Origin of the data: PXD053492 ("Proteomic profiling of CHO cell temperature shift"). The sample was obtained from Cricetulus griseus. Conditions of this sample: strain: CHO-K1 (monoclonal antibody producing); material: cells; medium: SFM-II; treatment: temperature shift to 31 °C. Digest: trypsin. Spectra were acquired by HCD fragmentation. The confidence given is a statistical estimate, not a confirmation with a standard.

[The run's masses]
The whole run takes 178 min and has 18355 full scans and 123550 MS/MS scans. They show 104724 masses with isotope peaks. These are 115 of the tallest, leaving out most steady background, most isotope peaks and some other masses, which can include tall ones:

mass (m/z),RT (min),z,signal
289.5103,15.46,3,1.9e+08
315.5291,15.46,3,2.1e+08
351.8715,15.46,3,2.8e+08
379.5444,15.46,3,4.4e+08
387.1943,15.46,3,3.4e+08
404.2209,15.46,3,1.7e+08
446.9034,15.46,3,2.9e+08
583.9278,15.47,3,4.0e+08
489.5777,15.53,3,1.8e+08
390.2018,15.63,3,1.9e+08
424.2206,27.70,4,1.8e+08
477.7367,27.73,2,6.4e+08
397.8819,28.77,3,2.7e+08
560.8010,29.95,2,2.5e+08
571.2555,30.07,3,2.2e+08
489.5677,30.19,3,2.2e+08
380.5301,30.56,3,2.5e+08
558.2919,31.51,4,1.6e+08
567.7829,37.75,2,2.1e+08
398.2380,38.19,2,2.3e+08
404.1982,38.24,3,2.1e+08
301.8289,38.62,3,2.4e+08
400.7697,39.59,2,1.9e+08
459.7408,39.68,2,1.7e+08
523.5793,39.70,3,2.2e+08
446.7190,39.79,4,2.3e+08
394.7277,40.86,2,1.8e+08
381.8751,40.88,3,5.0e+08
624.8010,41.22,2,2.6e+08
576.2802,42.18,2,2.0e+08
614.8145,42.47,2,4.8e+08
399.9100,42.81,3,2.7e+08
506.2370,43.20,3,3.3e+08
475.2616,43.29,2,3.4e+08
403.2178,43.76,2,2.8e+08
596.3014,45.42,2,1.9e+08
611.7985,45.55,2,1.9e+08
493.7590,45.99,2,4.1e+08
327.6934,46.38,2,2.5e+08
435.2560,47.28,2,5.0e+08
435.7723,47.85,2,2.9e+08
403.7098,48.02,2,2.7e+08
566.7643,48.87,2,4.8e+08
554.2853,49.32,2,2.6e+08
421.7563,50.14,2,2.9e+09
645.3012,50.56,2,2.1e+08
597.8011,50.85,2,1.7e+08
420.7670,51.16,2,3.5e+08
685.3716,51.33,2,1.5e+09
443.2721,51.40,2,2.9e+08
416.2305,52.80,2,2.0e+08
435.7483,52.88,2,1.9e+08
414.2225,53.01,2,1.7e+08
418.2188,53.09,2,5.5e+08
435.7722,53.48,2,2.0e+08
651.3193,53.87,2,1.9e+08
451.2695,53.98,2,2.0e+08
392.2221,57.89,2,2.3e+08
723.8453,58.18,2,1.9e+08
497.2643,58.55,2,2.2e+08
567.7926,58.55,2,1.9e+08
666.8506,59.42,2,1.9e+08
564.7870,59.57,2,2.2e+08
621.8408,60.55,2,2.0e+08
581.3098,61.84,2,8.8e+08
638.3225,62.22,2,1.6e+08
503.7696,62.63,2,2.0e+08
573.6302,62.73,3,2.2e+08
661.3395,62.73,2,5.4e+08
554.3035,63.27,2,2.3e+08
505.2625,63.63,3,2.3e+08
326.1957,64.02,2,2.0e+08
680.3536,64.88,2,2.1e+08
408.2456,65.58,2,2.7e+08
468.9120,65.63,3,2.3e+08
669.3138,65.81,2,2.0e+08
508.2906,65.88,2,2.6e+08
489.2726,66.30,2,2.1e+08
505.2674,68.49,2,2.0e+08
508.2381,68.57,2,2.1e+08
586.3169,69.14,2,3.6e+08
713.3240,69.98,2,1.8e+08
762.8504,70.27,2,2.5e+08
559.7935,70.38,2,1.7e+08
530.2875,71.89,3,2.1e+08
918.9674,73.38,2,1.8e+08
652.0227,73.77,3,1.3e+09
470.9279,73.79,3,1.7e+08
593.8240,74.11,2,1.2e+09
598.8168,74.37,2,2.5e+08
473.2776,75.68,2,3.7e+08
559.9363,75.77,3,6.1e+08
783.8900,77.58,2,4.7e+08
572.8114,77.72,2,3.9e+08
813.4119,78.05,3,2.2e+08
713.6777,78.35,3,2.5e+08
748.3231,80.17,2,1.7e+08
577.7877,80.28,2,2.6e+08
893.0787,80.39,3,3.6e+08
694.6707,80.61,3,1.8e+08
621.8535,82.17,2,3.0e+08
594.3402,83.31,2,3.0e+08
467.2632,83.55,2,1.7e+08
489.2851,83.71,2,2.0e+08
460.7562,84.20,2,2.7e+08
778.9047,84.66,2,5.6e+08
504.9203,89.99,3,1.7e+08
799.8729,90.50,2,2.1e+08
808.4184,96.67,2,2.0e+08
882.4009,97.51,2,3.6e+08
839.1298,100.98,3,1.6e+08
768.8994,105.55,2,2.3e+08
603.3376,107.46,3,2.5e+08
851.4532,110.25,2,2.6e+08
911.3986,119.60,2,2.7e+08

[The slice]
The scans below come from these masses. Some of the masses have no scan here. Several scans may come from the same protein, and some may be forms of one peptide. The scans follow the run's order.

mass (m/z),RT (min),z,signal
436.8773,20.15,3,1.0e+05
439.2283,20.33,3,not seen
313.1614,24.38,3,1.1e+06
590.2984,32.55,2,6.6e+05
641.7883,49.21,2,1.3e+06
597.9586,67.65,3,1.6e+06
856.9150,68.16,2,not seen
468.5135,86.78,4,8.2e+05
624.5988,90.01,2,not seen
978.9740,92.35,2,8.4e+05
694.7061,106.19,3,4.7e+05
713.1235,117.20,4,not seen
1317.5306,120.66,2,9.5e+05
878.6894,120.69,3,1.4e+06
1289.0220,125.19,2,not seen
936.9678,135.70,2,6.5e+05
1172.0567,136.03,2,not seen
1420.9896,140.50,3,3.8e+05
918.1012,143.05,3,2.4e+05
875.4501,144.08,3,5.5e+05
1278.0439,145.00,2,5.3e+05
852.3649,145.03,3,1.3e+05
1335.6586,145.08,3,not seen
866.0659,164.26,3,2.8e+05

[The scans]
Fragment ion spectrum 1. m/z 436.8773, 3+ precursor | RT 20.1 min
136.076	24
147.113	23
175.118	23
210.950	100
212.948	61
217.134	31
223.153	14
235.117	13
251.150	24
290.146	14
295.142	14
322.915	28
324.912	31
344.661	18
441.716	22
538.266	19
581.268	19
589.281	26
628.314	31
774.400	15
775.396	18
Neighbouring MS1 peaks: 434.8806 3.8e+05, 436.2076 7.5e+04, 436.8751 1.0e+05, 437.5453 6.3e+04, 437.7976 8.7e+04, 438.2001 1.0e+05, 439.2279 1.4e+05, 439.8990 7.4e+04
Ion assignments: no assignments
Best candidate: no peptide assigned

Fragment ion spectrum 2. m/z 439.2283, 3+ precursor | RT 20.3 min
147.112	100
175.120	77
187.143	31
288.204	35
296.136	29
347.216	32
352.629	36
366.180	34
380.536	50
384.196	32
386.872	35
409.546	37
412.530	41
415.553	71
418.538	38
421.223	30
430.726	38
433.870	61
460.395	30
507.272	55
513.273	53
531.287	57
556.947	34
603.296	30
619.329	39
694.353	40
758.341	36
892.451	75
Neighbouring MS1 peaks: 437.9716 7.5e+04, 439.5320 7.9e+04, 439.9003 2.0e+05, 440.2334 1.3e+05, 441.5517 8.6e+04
Ion assignments: y1 = 175.120 | y2 = 288.204 | b3 = 296.136 | b7-H2O++ = 384.196 | y10+++ = 415.553 | y4-H2O = 513.273 | y4 = 531.287 | y5 = 694.353 | y7 = 892.451
Best candidate: ASHKPTYENLR [very high]
From: ADP-ribose glycohydrolase OARD1 (Oard1, A0A9J7H7D7)

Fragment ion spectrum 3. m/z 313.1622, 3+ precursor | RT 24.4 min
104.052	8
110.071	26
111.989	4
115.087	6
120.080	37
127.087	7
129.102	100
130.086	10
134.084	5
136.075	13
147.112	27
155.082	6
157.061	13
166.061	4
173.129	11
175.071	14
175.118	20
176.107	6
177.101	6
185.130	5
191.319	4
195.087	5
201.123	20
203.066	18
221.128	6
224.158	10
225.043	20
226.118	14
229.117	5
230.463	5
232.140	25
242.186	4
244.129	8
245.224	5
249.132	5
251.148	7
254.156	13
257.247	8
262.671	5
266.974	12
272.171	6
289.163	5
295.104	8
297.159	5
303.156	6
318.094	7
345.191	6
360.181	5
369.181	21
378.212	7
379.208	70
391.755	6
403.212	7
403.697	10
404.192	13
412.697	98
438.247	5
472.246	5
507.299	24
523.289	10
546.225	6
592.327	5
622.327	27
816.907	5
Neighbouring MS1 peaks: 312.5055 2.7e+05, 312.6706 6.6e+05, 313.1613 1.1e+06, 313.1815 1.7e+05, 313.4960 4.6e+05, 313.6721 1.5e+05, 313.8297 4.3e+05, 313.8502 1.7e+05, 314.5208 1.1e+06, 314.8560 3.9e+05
Ion assignments: F immonium = 120.080 | a2 = 173.129 | internal SD-CO = 175.071 | y1 = 175.118 | b2 = 201.123 | internal SD = 203.066 | y2 = 232.140 | internal DK = 244.129 | y4++ = 254.156 | y5-NH3++ = 303.156 | internal SDD = 318.094 | y6++ = 369.181 | y3 = 379.208 | y7++ = 412.697 | y4 = 507.299 | y5 = 622.327
Best candidate: ISDDKFGR [very high]
From: Coatomer subunit delta (Arcn1, G3I5S7)

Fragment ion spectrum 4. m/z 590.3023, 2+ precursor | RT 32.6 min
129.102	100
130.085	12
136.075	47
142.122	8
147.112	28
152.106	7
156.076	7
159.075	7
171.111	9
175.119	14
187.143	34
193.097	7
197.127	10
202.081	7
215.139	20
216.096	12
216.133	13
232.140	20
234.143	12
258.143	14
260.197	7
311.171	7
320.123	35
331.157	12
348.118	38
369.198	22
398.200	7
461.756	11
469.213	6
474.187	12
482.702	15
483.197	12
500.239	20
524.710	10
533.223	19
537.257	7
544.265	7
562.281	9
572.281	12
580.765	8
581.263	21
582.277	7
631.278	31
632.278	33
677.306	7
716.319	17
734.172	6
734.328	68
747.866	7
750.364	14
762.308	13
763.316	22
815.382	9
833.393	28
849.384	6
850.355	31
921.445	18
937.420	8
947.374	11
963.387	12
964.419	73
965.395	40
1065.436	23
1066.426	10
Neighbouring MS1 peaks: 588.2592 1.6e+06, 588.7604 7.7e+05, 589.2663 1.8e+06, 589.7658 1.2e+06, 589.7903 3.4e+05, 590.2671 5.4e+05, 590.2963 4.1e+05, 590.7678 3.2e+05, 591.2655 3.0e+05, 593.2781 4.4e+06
Ion assignments: y1-H2O = 129.102 | y1-NH3 = 130.085 | y1 = 147.112 | b2 = 216.133 | y2-H2O = 258.143 | b3 = 331.157 | y4 = 537.257 | b5 = 544.265 | y6 = 750.364
Best candidate: SKDVNVNFEK [high]
From: Prostaglandin E synthase 3 (I79_013473, G3HRM9)

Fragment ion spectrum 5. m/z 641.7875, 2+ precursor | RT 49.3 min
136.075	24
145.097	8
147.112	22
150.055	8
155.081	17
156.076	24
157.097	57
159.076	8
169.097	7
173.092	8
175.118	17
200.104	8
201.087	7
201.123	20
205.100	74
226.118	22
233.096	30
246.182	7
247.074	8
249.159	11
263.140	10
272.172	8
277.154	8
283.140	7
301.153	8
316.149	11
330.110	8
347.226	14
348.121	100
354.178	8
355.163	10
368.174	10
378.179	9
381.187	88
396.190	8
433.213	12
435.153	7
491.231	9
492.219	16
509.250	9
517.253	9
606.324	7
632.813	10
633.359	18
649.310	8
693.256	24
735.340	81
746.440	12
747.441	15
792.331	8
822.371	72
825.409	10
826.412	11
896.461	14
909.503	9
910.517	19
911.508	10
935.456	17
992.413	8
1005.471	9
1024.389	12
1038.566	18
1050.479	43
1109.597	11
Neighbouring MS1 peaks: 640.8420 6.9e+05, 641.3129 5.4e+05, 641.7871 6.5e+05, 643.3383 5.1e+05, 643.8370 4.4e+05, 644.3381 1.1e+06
Ion assignments: y1 = 156.076 | internal IS = 201.123 | a2 = 205.100 | internal QP = 226.118 | b2 = 233.096 | internal MD = 247.074 | internal DIS = 316.149 | b3-H2O = 330.110 | b3 = 348.121 | internal QPQ = 354.178 | y6++ = 368.174 | y3 = 381.187 | y4-H2O = 491.231 | y4-NH3 = 492.219 | y4 = 509.250 | y6 = 735.340 | y7 = 822.371 | y8 = 935.456 | y9 = 1050.479
Best candidate: TMDISPEQPQH [very high]
From: SEC23-interacting protein isoform X1 (Sec23ip, A0A8C2MIY7)
Apparently also in the isolation window: ATAGAYIASQTVK, 2+, precursor 640.84. Ions: y1 = 147.112 | b2 = 173.092 | y2 = 246.182 | y3 = 347.226 | y6 = 633.359 | y7 = 746.440 | y8 = 909.503

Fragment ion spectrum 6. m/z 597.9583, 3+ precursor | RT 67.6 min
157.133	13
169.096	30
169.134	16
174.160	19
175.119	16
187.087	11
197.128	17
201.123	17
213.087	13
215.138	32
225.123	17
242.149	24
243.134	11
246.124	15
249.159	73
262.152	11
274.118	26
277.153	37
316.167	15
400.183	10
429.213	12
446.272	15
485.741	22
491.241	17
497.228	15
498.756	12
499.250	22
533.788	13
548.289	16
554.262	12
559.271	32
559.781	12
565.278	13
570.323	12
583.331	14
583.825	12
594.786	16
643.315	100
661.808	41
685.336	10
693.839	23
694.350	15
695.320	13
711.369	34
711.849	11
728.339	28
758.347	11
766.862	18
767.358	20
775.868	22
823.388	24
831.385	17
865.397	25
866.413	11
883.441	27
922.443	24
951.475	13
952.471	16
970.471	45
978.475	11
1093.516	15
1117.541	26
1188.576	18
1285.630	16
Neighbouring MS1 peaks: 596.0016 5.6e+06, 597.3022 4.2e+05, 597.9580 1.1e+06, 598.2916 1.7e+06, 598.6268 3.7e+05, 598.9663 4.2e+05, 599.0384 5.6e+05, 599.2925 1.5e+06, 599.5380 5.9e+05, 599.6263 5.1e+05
Ion assignments: internal PA = 169.096 | y1 = 175.119 | internal LS = 201.123 | internal LE-CO = 215.138 | internal LE-H2O = 225.123 | internal LE = 243.134 | a2 = 249.159 | y2 = 262.152 | b2 = 277.153 | internal PAF = 316.167 | y4 = 446.272 | y10++ = 485.741 | y11++ = 559.271 | y5 = 583.331 | y12++ = 594.786 | y13++ = 643.315 | y14-NH3++ = 685.336 | y14++ = 693.839 | y9-NH3 = 866.413 | y9 = 883.441 | y10-H2O = 952.471 | y10 = 970.471 | y11 = 1117.541 | y12 = 1188.576 | y13 = 1285.630
Best candidate: YLETPAFSGDGAHALSR [very high]
From: Protein N-lysine methyltransferase METTL21D (Vcpkmt, A0A8C2N0G5)

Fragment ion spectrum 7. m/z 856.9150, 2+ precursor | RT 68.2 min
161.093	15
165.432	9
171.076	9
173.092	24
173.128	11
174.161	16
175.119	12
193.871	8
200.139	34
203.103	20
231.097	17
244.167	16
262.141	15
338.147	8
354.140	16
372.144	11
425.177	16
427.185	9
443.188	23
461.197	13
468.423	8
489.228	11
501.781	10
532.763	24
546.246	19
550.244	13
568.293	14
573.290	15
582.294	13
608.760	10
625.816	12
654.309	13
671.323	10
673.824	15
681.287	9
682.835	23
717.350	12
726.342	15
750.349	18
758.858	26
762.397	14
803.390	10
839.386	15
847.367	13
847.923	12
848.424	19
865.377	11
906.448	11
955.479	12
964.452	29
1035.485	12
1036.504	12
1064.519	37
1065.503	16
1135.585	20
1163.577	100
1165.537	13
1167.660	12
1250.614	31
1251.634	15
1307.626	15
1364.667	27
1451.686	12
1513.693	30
Ion assignments: y2 = 161.093 | internal TA = 173.092 | b2 = 200.139 | y3 = 262.141 | b12++ = 532.763 | y7 = 550.244 | b13-H2O++ = 573.290 | b13++ = 582.294 | b14++ = 625.816 | b16-H2O++ = 673.824 | b16++ = 682.835 | b17-H2O++ = 717.350 | b17++ = 726.342 | b8 = 762.397 | b19-H2O++ = 803.390 | precursor-H2O++ = 847.923 | precursor-H2O++ isotope = 848.424 | b10 = 906.448 | b12 = 1064.519 | a13 = 1135.585 | b13 = 1163.577 | b14 = 1250.614 | b15 = 1307.626 | b16 = 1364.667 | b17 = 1451.686 | y18 = 1513.693
Best candidate: KAPGFGGFGSSAVSGGSTAA [very high]
From: Coatomer subunit delta (Arcn1, G3I5S7)

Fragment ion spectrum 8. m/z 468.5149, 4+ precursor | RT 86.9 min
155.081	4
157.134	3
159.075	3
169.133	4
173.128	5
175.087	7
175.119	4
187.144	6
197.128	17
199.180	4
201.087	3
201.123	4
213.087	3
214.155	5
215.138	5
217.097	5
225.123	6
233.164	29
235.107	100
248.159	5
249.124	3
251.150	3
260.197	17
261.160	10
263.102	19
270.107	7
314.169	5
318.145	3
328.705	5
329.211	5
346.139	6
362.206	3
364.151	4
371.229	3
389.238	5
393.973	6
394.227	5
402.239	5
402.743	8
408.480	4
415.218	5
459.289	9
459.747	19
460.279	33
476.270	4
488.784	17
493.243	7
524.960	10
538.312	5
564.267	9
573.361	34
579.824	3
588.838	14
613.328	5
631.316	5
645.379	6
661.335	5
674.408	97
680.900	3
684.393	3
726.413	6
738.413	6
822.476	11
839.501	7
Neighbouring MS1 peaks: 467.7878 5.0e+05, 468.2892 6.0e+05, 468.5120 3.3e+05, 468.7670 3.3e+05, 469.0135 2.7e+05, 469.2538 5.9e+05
Ion assignments: a2 = 214.155 | b2-NH3 = 225.123 | y2 = 248.159 | y14++++ = 393.973 | y14++++ isotope = 394.227 | y4 = 476.270 | y8++ = 488.784 | b5-H2O = 493.243 | y14+++ = 524.960 | y9++ = 538.312 | y10++ = 588.838 | y5 = 613.328 | y11++ = 645.379 | y12++ = 680.900 | y6 = 726.413 | y13++ = 738.413 | y7-NH3 = 822.476 | y7 = 839.501
Best candidate: QLGPDALTVHLIHEVTK [very high]
From: Neutral alpha-glucosidase AB (Ganab, A0A8C2MU62)

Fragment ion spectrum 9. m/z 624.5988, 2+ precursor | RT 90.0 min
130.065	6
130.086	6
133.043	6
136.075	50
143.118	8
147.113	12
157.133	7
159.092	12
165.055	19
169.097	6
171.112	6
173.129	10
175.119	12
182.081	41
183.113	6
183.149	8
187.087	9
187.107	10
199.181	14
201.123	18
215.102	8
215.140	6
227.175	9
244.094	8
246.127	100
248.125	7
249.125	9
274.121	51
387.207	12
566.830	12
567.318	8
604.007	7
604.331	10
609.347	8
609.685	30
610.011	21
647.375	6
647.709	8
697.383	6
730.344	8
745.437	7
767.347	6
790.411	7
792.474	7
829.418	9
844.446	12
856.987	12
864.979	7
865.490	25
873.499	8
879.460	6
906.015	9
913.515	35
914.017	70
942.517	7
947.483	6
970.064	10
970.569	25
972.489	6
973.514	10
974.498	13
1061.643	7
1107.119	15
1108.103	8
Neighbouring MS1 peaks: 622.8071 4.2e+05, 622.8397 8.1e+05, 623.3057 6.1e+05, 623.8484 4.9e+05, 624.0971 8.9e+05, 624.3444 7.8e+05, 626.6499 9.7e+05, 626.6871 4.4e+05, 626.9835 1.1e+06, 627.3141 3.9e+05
Ion assignments: no assignments
Best candidate: not identified

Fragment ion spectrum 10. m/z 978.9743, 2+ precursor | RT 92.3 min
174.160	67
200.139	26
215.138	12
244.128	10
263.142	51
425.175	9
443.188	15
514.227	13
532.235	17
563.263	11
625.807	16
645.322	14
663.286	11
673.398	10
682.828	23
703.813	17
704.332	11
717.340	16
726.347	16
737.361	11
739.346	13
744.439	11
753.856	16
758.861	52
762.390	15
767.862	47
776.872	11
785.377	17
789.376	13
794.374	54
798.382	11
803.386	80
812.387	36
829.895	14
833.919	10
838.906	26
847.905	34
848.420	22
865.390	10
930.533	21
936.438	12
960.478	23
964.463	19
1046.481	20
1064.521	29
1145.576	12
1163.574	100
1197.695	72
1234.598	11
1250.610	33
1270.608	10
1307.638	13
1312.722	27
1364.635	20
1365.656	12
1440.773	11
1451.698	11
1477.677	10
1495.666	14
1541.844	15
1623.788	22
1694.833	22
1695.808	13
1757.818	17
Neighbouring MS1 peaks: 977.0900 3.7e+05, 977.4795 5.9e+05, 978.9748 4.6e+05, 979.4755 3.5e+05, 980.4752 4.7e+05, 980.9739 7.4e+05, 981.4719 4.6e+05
Relative to scan 7, the neutral mass is about 244.12 Da heavier. Shared peaks include that scan's b12, b13, b14, b14++, b15, b16++, b17 and b17++. Shifted by that mass: that scan's y7 to 794.374 (y9 here), y18 to 1757.818 (y20 here).
Ion assignments: b2 = 200.139 | internal VSG = 244.128 | y2 = 263.142 | internal PGFGGF = 563.263 | b14++ = 625.807 | b15-H2O++ = 645.322 | b16++ = 682.828 | b17-H2O++ = 717.340 | b17++ = 726.347 | b8 = 762.390 | b18-H2O++ = 767.862 | b18++ = 776.872 | y9 = 794.374 | b19-H2O++ = 803.386 | b19++ = 812.387 | b20-H2O++ = 838.906 | b20++ = 847.905 | y11 = 964.463 | b12 = 1064.521 | b13-H2O = 1145.576 | b13 = 1163.574 | b14 = 1250.610 | b15 = 1307.638 | b16 = 1364.635 | b17 = 1451.698 | b19 = 1623.788 | b20 = 1694.833 | y20 = 1757.818
Best candidate: KAPGFGGFGSSAVSGGSTAAMI [very high]
From: Coatomer subunit delta (Arcn1, G3I5S7)

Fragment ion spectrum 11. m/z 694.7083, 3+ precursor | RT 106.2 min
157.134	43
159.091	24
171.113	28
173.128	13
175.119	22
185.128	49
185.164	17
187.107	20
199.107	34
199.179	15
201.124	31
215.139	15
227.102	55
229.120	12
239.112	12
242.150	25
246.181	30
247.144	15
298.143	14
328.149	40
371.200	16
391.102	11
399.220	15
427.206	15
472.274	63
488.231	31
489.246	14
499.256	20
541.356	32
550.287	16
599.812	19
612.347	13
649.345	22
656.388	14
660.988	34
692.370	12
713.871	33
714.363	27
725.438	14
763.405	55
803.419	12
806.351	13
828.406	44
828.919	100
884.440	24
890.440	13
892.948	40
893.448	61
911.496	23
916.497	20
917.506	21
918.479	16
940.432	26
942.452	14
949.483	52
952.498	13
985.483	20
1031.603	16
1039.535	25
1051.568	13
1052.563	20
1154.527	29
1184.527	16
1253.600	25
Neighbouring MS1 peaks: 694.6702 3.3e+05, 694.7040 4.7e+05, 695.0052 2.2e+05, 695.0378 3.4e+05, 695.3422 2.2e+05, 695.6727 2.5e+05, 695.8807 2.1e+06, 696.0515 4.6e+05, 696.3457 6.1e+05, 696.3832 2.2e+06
Ion assignments: a2 = 157.134 | y1 = 175.119 | b2 = 185.128 | y4 = 541.356 | y10++ = 550.287 | y11++ = 599.812 | y12++ = 649.345 | b6 = 656.388 | y13++ = 713.871 | y14++ = 763.405 | y15++ = 828.919 | y16-NH3++ = 884.440 | y16++ = 892.948 | y16++ isotope = 893.448 | y17++ = 949.483
Best candidate: ALLQMVEVVGAAEDDPLRR [high]
From: Anion exchange protein (Slc4a2, G3HB68)

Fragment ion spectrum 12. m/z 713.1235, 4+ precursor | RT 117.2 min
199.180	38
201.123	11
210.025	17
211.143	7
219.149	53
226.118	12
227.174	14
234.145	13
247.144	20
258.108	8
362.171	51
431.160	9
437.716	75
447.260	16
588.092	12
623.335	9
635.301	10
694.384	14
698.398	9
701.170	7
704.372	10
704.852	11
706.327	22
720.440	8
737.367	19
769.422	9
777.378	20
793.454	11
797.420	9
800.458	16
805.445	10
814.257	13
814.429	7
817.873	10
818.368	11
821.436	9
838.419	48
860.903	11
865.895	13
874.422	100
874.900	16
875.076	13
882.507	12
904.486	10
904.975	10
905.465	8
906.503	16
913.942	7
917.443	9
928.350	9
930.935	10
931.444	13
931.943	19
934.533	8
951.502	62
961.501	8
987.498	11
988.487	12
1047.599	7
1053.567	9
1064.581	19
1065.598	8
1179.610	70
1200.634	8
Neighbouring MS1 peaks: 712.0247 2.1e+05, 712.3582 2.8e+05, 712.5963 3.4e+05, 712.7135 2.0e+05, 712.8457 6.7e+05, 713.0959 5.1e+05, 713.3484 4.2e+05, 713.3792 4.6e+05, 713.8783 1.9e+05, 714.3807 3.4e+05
Ion assignments: no assignments
Best candidate: no reliable match

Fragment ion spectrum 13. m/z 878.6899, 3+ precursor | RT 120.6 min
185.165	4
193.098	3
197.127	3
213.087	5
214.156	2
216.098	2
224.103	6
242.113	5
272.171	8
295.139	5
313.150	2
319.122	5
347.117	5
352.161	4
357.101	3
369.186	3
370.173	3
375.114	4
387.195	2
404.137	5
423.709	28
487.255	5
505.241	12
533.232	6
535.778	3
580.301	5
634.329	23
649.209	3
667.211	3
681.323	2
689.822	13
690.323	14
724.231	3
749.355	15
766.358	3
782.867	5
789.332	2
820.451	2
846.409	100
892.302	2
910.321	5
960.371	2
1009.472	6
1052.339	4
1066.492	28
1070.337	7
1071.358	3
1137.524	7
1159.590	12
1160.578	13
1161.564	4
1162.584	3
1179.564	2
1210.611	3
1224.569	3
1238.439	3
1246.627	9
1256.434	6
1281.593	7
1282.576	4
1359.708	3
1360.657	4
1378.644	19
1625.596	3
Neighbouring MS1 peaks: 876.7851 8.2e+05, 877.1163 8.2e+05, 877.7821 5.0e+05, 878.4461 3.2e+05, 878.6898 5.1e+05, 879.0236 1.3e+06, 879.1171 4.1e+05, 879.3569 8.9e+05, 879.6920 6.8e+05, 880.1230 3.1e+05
Ion assignments: internal PD = 213.087 | internal TN = 216.098 | internal PGS-H2O = 224.103 | internal PGS = 242.113 | y2 = 272.171 | internal TNP-H2O = 295.139 | internal TNP = 313.150 | a4 = 347.117 | b4-H2O = 357.101 | y3-NH3 = 369.186 | internal PGSAG = 370.173 | b4 = 375.114 | internal GWC[+57.0215] = 404.137 | y7++ = 423.709 | y4 = 487.255 | y8++ = 505.241 | internal PGSAGY = 533.232 | y5 = 634.329 | b6-H2O = 649.209 | b6 = 667.211 | y13++ = 689.822 | y13++ isotope = 690.323 | b7 = 724.231 | y6 = 749.355 | y14++ = 782.867 | y7 = 846.409 | b8-H2O = 892.302 | b8 = 910.321 | y8 = 1009.472 | b9-H2O = 1052.339 | y9 = 1066.492 | b9 = 1070.337 | y10 = 1137.524 | y11 = 1224.569 | b10 = 1256.434 | y12 = 1281.593 | y13 = 1378.644 | b15 = 1625.596
Best candidate: DGSDYEGWC[+57.0215]WPGSAGYPDFTNPR [very high]
From: Neutral alpha-glucosidase AB (Ganab, A0A8C2MU62)

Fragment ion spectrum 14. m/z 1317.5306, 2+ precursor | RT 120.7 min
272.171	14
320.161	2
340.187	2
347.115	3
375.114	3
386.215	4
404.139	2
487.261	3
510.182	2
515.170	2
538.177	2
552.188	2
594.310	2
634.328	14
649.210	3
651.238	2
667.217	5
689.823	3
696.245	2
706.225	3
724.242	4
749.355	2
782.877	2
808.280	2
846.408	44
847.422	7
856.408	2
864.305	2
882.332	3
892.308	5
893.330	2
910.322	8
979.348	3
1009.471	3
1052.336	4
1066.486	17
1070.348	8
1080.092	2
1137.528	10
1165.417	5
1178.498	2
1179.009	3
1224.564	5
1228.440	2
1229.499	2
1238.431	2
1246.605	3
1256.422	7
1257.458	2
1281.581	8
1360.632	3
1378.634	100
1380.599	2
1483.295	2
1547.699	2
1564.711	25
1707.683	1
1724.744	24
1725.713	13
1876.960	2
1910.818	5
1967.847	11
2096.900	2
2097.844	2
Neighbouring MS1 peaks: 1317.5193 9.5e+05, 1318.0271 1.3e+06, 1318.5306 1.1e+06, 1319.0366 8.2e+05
The same neutral mass as scan 13, at another charge and at about the same time. Recurring here: scan 13's y7, y8, y9, y10, y11, y12, y13 and y13++.
Ion assignments: y2 = 272.171 | internal WC[+57.0215] = 347.115 | b4 = 375.114 | y3 = 386.215 | internal GWC[+57.0215] = 404.139 | y4 = 487.261 | a5 = 510.182 | b5 = 538.177 | y5 = 634.328 | b6-H2O = 649.210 | b6 = 667.217 | y13++ = 689.823 | a7 = 696.245 | b7-H2O = 706.225 | b7 = 724.242 | y6 = 749.355 | y7 = 846.408 | b8-H2O = 892.308 | b8 = 910.322 | y8 = 1009.471 | b9-H2O = 1052.336 | y9 = 1066.486 | b9 = 1070.348 | y10 = 1137.528 | y11 = 1224.564 | a10 = 1228.440 | b10 = 1256.422 | y12 = 1281.581 | y13-H2O = 1360.632 | y13 = 1378.634 | y14-NH3 = 1547.699 | y14 = 1564.711 | y15 = 1724.744 | y16 = 1910.818 | y17 = 1967.847 | y18 = 2096.900
Best candidate: DGSDYEGWC[+57.0215]WPGSAGYPDFTNPR [very high]
From: Neutral alpha-glucosidase AB (Ganab, A0A8C2MU62)

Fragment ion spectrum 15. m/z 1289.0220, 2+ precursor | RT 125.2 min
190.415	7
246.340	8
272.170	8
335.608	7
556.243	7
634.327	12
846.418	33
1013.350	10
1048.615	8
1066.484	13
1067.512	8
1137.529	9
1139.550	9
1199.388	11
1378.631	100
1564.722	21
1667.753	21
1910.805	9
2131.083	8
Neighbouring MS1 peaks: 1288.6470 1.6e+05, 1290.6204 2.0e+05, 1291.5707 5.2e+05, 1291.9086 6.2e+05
Relative to scan 14, this peptide measures about 57.02 Da lighter. Recurring here: that scan's y2, y5, y7, y9, y10, y13 and y14. Shifted by that mass: scan 14's b9 to 1013.350, b10 to 1199.388, y15 to 1667.753, y17 to 1910.805.
Ion assignments: y2 = 272.170 | y5 = 634.327 | y7 = 846.418 | b9 = 1013.350 | y9 = 1066.484 | y10 = 1137.529 | b10 = 1199.388 | y13 = 1378.631 | y14 = 1564.722 | y15 = 1667.753 | y17 = 1910.805
Best candidate: DGSDYEGWCWPGSAGYPDFTNPR [high]
From: Neutral alpha-glucosidase AB (Ganab, A0A8C2MU62)

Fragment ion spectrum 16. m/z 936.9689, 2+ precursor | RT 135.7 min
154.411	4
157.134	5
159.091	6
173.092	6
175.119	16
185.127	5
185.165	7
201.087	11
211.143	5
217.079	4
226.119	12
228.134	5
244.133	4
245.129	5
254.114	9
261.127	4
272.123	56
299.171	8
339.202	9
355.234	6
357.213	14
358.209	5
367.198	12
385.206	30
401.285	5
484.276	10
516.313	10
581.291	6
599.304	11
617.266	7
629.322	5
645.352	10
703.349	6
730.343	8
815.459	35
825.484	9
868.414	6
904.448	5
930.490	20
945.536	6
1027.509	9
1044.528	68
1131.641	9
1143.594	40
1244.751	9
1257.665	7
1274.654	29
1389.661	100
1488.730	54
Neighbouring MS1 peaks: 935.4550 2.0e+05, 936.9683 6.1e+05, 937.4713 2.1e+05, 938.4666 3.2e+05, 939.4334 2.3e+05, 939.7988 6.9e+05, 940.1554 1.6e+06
Ion assignments: internal AL-CO = 157.134 | a2 = 173.092 | y1 = 175.119 | internal AL = 185.127 | b2 = 201.087 | a3 = 244.133 | b3-H2O = 254.114 | b3 = 272.123 | internal AALV = 355.234 | a4 = 357.213 | b4-H2O = 367.198 | b4 = 385.206 | y3 = 401.285 | b5 = 484.276 | y4 = 516.313 | b6-H2O = 581.291 | b6 = 599.304 | y5 = 645.352 | b7 = 730.343 | y7 = 815.459 | y8 = 930.490 | y9-NH3 = 1027.509 | y9 = 1044.528 | y10 = 1143.594 | y11 = 1274.654 | y12 = 1389.661 | y13 = 1488.730
Best candidate: EAALVDMVNDGLEDLIR [very high]
From: Glutathione S-transferase (A0A8C2QI34)

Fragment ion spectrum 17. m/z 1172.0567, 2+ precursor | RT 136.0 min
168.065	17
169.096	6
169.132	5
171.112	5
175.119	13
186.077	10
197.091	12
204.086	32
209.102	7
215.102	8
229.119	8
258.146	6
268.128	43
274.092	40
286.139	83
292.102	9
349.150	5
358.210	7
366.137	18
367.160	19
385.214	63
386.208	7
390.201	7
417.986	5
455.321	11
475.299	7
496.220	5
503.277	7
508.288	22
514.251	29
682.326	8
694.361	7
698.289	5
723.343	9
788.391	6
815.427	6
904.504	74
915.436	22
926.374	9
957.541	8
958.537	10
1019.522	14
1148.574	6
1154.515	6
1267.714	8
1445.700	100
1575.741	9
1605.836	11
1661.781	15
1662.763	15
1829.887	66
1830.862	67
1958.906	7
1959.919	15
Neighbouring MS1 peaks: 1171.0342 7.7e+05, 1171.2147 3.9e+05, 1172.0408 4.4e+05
Ion assignments: internal PA = 169.096 | internal AV = 171.112 | y1 = 175.119 | b2-H2O = 197.091 | b2 = 215.102 | internal VE = 229.119 | a3 = 258.146 | b3-H2O = 268.128 | b3 = 286.139 | b4 = 385.214 | y4 = 508.288 | b5 = 514.251 | y5 = 694.361 | y7 = 904.504 | y16++ = 915.436 | y8 = 1019.522 | y9 = 1148.574 | y12 = 1445.700 | y14 = 1661.781 | y16 = 1829.887 | y17 = 1958.906 | y17 isotope = 1959.919
Best candidate: [+42.0106]-ATAVEPASEPEAEDPLWSFVR [very high]
From: Protein N-lysine methyltransferase METTL21D (Vcpkmt, A0A8C2N0G5)

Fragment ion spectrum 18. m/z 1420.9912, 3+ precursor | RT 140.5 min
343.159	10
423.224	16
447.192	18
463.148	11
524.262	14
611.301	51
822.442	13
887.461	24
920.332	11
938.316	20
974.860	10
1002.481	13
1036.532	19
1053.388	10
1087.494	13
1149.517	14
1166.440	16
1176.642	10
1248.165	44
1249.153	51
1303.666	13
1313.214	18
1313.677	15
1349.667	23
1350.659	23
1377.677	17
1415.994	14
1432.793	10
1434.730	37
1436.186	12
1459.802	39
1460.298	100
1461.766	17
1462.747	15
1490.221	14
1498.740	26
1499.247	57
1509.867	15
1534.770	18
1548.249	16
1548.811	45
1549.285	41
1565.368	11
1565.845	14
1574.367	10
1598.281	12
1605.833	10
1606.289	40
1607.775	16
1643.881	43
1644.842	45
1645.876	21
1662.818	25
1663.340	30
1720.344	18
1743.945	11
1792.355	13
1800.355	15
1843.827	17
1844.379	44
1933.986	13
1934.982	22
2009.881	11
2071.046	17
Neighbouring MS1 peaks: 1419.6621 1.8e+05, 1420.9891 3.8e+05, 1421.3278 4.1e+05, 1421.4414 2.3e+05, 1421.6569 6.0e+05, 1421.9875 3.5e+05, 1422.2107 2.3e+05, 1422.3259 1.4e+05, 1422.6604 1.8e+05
Ion assignments: internal VEN = 343.159 | y3 = 423.224 | b4 = 447.192 | internal MSDE = 463.148 | y4 = 524.262 | y5 = 611.301 | y7 = 887.461 | b8 = 938.316 | y8 = 1002.481 | b10 = 1166.440 | y22++ = 1248.165 | y23-H2O++ = 1303.666 | y11 = 1349.667 | y11 isotope = 1350.659 | y12 = 1462.747 | y26-NH3++ = 1490.221 | y26++ = 1498.740 | y26++ isotope = 1499.247 | y27++ = 1548.249 | y14-H2O = 1644.842 | y14 = 1662.818 | y17 = 1933.986 | y17 isotope = 1934.982 | y18 = 2071.046
Best candidate: LMSDESC[+57.0215]DLDVENEEPLTLHGTLEALSLFDYISTFEK [high]
From: SEC23-interacting protein isoform X1 (Sec23ip, A0A8C2MIY7)

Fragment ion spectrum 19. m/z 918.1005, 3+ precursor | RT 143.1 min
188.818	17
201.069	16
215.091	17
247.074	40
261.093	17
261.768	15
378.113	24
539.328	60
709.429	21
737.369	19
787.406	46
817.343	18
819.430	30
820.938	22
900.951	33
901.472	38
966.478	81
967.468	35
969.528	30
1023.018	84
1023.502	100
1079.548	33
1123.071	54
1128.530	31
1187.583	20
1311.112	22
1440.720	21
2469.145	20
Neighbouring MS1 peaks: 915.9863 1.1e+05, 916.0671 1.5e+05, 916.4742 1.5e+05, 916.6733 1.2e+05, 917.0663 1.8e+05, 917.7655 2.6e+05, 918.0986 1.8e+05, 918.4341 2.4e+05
Ion assignments: b2 = 247.074 | b3 = 378.113 | y5 = 539.328 | y7 = 709.429 | y15++ = 820.938 | y16++ = 900.951 | y17++ = 966.478 | y9 = 969.528 | y18++ = 1023.018 | y19++ = 1079.548 | y20++ = 1123.071 | y21++ = 1187.583
Best candidate: MDMESLLMC[+57.0215]TVDDLKEMGIPLGPR via the M+1 peak [high]
From: SEC23-interacting protein isoform X1 (Sec23ip, A0A8C2MIY7)

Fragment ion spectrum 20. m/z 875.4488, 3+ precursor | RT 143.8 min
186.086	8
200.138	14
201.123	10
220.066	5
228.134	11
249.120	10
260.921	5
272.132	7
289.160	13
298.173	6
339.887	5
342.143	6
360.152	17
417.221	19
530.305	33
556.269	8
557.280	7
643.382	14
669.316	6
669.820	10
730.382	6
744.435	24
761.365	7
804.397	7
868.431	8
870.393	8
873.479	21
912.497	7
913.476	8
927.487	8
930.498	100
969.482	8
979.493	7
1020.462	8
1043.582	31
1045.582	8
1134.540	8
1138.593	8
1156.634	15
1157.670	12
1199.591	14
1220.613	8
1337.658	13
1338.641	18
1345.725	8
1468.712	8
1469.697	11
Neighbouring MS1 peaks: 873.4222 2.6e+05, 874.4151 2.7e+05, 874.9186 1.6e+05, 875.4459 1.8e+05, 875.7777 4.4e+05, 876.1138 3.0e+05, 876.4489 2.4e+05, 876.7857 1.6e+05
Ion assignments: internal GQ = 186.086 | internal VT = 201.123 | y2-NH3 = 272.132 | y2 = 289.160 | b4-H2O = 342.143 | b4 = 360.152 | y3 = 417.221 | y4 = 530.305 | b6 = 556.269 | y5 = 643.382 | y6 = 744.435 | b8 = 804.397 | y7 = 873.479 | y8-H2O = 912.497 | y8-NH3 = 913.476 | y8 = 930.498 | b10 = 1020.462 | y9 = 1043.582 | b13 = 1337.658
Best candidate: SSGQPVTFTDIFGMLIGETLIQNR [very high]
From: Phospholipase A2 (Pla2g4a, G3GWV5)

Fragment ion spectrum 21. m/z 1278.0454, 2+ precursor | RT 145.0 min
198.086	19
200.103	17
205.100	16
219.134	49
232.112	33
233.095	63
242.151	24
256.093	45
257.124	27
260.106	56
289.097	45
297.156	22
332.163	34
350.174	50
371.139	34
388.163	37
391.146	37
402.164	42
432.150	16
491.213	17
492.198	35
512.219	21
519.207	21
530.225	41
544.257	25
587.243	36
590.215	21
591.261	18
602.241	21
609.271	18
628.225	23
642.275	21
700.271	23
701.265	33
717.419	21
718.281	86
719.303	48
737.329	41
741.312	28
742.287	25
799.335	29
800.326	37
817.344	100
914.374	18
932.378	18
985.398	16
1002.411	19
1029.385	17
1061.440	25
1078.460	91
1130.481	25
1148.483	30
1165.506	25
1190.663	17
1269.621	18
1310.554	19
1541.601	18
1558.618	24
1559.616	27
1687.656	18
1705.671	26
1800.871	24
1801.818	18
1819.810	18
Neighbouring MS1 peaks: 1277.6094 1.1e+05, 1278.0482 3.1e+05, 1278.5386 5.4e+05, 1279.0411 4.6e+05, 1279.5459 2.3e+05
Ion assignments: internal AQ = 200.103 | internal MT-CO = 205.100 | y2 = 219.134 | internal C[+57.0215]V-CO = 232.112 | internal MT = 233.095 | internal IQ = 242.151 | b3-H2O = 256.093 | internal QQ = 257.124 | internal C[+57.0215]V = 260.106 | internal QC[+57.0215] = 289.097 | y3-H2O = 332.163 | y3 = 350.174 | internal QC[+57.0215]V = 388.163 | internal C[+57.0215]VM = 391.146 | b4 = 402.164 | internal DDFI = 491.213 | b5-H2O = 512.219 | internal QC[+57.0215]VM = 519.207 | b5 = 530.225 | b6 = 587.243 | y5-H2O = 591.261 | y5 = 609.271 | b7-H2O = 700.271 | b7-NH3 = 701.265 | b7 = 718.281 | y6 = 737.329 | b8-H2O = 799.335 | b8-NH3 = 800.326 | b8 = 817.344 | b9-NH3 = 914.374 | b10-NH3 = 1061.440 | b10 = 1078.460 | b11-NH3 = 1148.483 | b11 = 1165.506 | b12-H2O = 1310.554 | b14-NH3 = 1541.601 | b14 = 1558.618 | b14 isotope = 1559.616 | b15-H2O = 1687.656 | b15 = 1705.671 | y15-H2O = 1819.810
Best candidate: DSAQQGMVNFSYDDFIQC[+57.0215]VMTV [very high]
From: Sorcin (SRI, P05044)

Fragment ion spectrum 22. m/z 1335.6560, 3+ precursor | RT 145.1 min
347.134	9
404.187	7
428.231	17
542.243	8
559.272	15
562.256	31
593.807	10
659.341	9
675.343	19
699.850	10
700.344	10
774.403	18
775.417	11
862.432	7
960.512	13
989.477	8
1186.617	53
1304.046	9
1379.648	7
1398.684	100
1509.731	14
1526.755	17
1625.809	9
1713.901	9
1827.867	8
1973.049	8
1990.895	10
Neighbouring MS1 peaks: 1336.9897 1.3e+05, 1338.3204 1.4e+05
Ion assignments: y4 = 404.187 | b3 = 428.231 | b4-NH3 = 542.243 | b4 = 559.272 | y6 = 562.256 | y12++ = 593.807 | internal PFSVLD = 659.341 | y7 = 675.343 | y14++ = 699.850 | y8 = 774.403 | y10 = 960.512 | b8 = 989.477 | y12 = 1186.617 | y14 = 1398.684 | y15-NH3 = 1509.731 | y15 = 1526.755 | y16 = 1625.809
Best candidate: QLWMPFSVLDSLNLEEIYNSVQPDPESVVLGTDGGR [high]
From: SEC23-interacting protein isoform X1 (Sec23ip, A0A8C2MIY7)

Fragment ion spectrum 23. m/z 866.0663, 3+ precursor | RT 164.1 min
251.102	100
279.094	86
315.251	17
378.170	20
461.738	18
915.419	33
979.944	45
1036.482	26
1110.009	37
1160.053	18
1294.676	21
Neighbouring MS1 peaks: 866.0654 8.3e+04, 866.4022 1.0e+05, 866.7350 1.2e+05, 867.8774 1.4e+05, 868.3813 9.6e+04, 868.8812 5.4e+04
Ion assignments: a2 = 251.102 | b2 = 279.094 | b3 = 378.170 | y15++ = 915.419 | y16++ = 979.944 | y17++ = 1036.482 | y18++ = 1110.009
Best candidate: DYVFIEFC[+57.0215]VEDSKDVNVNFEK [high]
From: Prostaglandin E synthase 3 (I79_013473, G3HRM9)

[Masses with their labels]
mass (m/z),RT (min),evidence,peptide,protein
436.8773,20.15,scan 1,unlabelled,-
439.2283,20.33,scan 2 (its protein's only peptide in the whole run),ASHKPTYENLR,Oard1 (rests on one peptide)
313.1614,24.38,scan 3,ISDDKFGR,Arcn1
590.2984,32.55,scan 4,SKDVNVNFEK,Prostaglandin E synthase 3 (G3HRM9)
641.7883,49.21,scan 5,TMDISPEQPQH,Sec23ip
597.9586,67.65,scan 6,YLETPAFSGDGAHALSR,Vcpkmt
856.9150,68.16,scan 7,KAPGFGGFGSSAVSGGSTAA,Arcn1
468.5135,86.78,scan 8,QLGPDALTVHLIHEVTK,Ganab
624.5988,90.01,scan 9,unlabelled,-
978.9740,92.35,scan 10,KAPGFGGFGSSAVSGGSTAAMI,Arcn1
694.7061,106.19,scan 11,ALLQMVEVVGAAEDDPLRR,Slc4a2
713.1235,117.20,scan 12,unlabelled,-
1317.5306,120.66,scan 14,DGSDYEGWC[+57.0215]WPGSAGYPDFTNPR,Ganab
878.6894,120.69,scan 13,DGSDYEGWC[+57.0215]WPGSAGYPDFTNPR,Ganab
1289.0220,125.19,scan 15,DGSDYEGWCWPGSAGYPDFTNPR,Ganab
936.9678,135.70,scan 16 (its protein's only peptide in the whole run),EAALVDMVNDGLEDLIR,Glutathione S-transferase (A0A8C2QI34) (rests on one peptide)
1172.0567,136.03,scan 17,[+42.0106]-ATAVEPASEPEAEDPLWSFVR,Vcpkmt
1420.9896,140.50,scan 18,LMSDESC[+57.0215]DLDVENEEPLTLHGTLEALSLFDYISTFEK,Sec23ip
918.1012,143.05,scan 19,MDMESLLMC[+57.0215]TVDDLKEMGIPLGPR via the M+1 peak,Sec23ip
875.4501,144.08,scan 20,SSGQPVTFTDIFGMLIGETLIQNR,Pla2g4a
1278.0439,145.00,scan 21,DSAQQGMVNFSYDDFIQC[+57.0215]VMTV,SRI
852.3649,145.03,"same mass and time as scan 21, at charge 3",DSAQQGMVNFSYDDFIQC[+57.0215]VMTV,SRI
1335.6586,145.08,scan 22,QLWMPFSVLDSLNLEEIYNSVQPDPESVVLGTDGGR,Sec23ip
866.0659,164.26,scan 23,DYVFIEFC[+57.0215]VEDSKDVNVNFEK,Prostaglandin E synthase 3 (G3HRM9)

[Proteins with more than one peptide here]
- Scans 3, 7 and 10: 3 peptides of Coatomer subunit delta (Arcn1, G3I5S7). These scans cover residues 179-200 and 305-312 of its 511 residues.
- Scans 4 and 23: 2 peptides of Prostaglandin E synthase 3 (I79_013473, G3HRM9). These scans cover residues 12-32 of its 214 residues.
- Scans 5, 18, 19 and 22: 4 peptides of SEC23-interacting protein isoform X1 (Sec23ip, A0A8C2MIY7). These scans cover residues 280-315, 628-664, 667-690 and 986-996 of its 996 residues.
- Scans 6 and 17: 2 peptides of Protein N-lysine methyltransferase METTL21D (Vcpkmt, A0A8C2N0G5). These scans cover residues 2-22 and 56-72 of its 232 residues.
- Scans 8, 13, 14 and 15: 2 peptides of Neutral alpha-glucosidase AB (Ganab, A0A8C2MU62). These scans cover residues 68-84 and 516-538 of its 966 residues.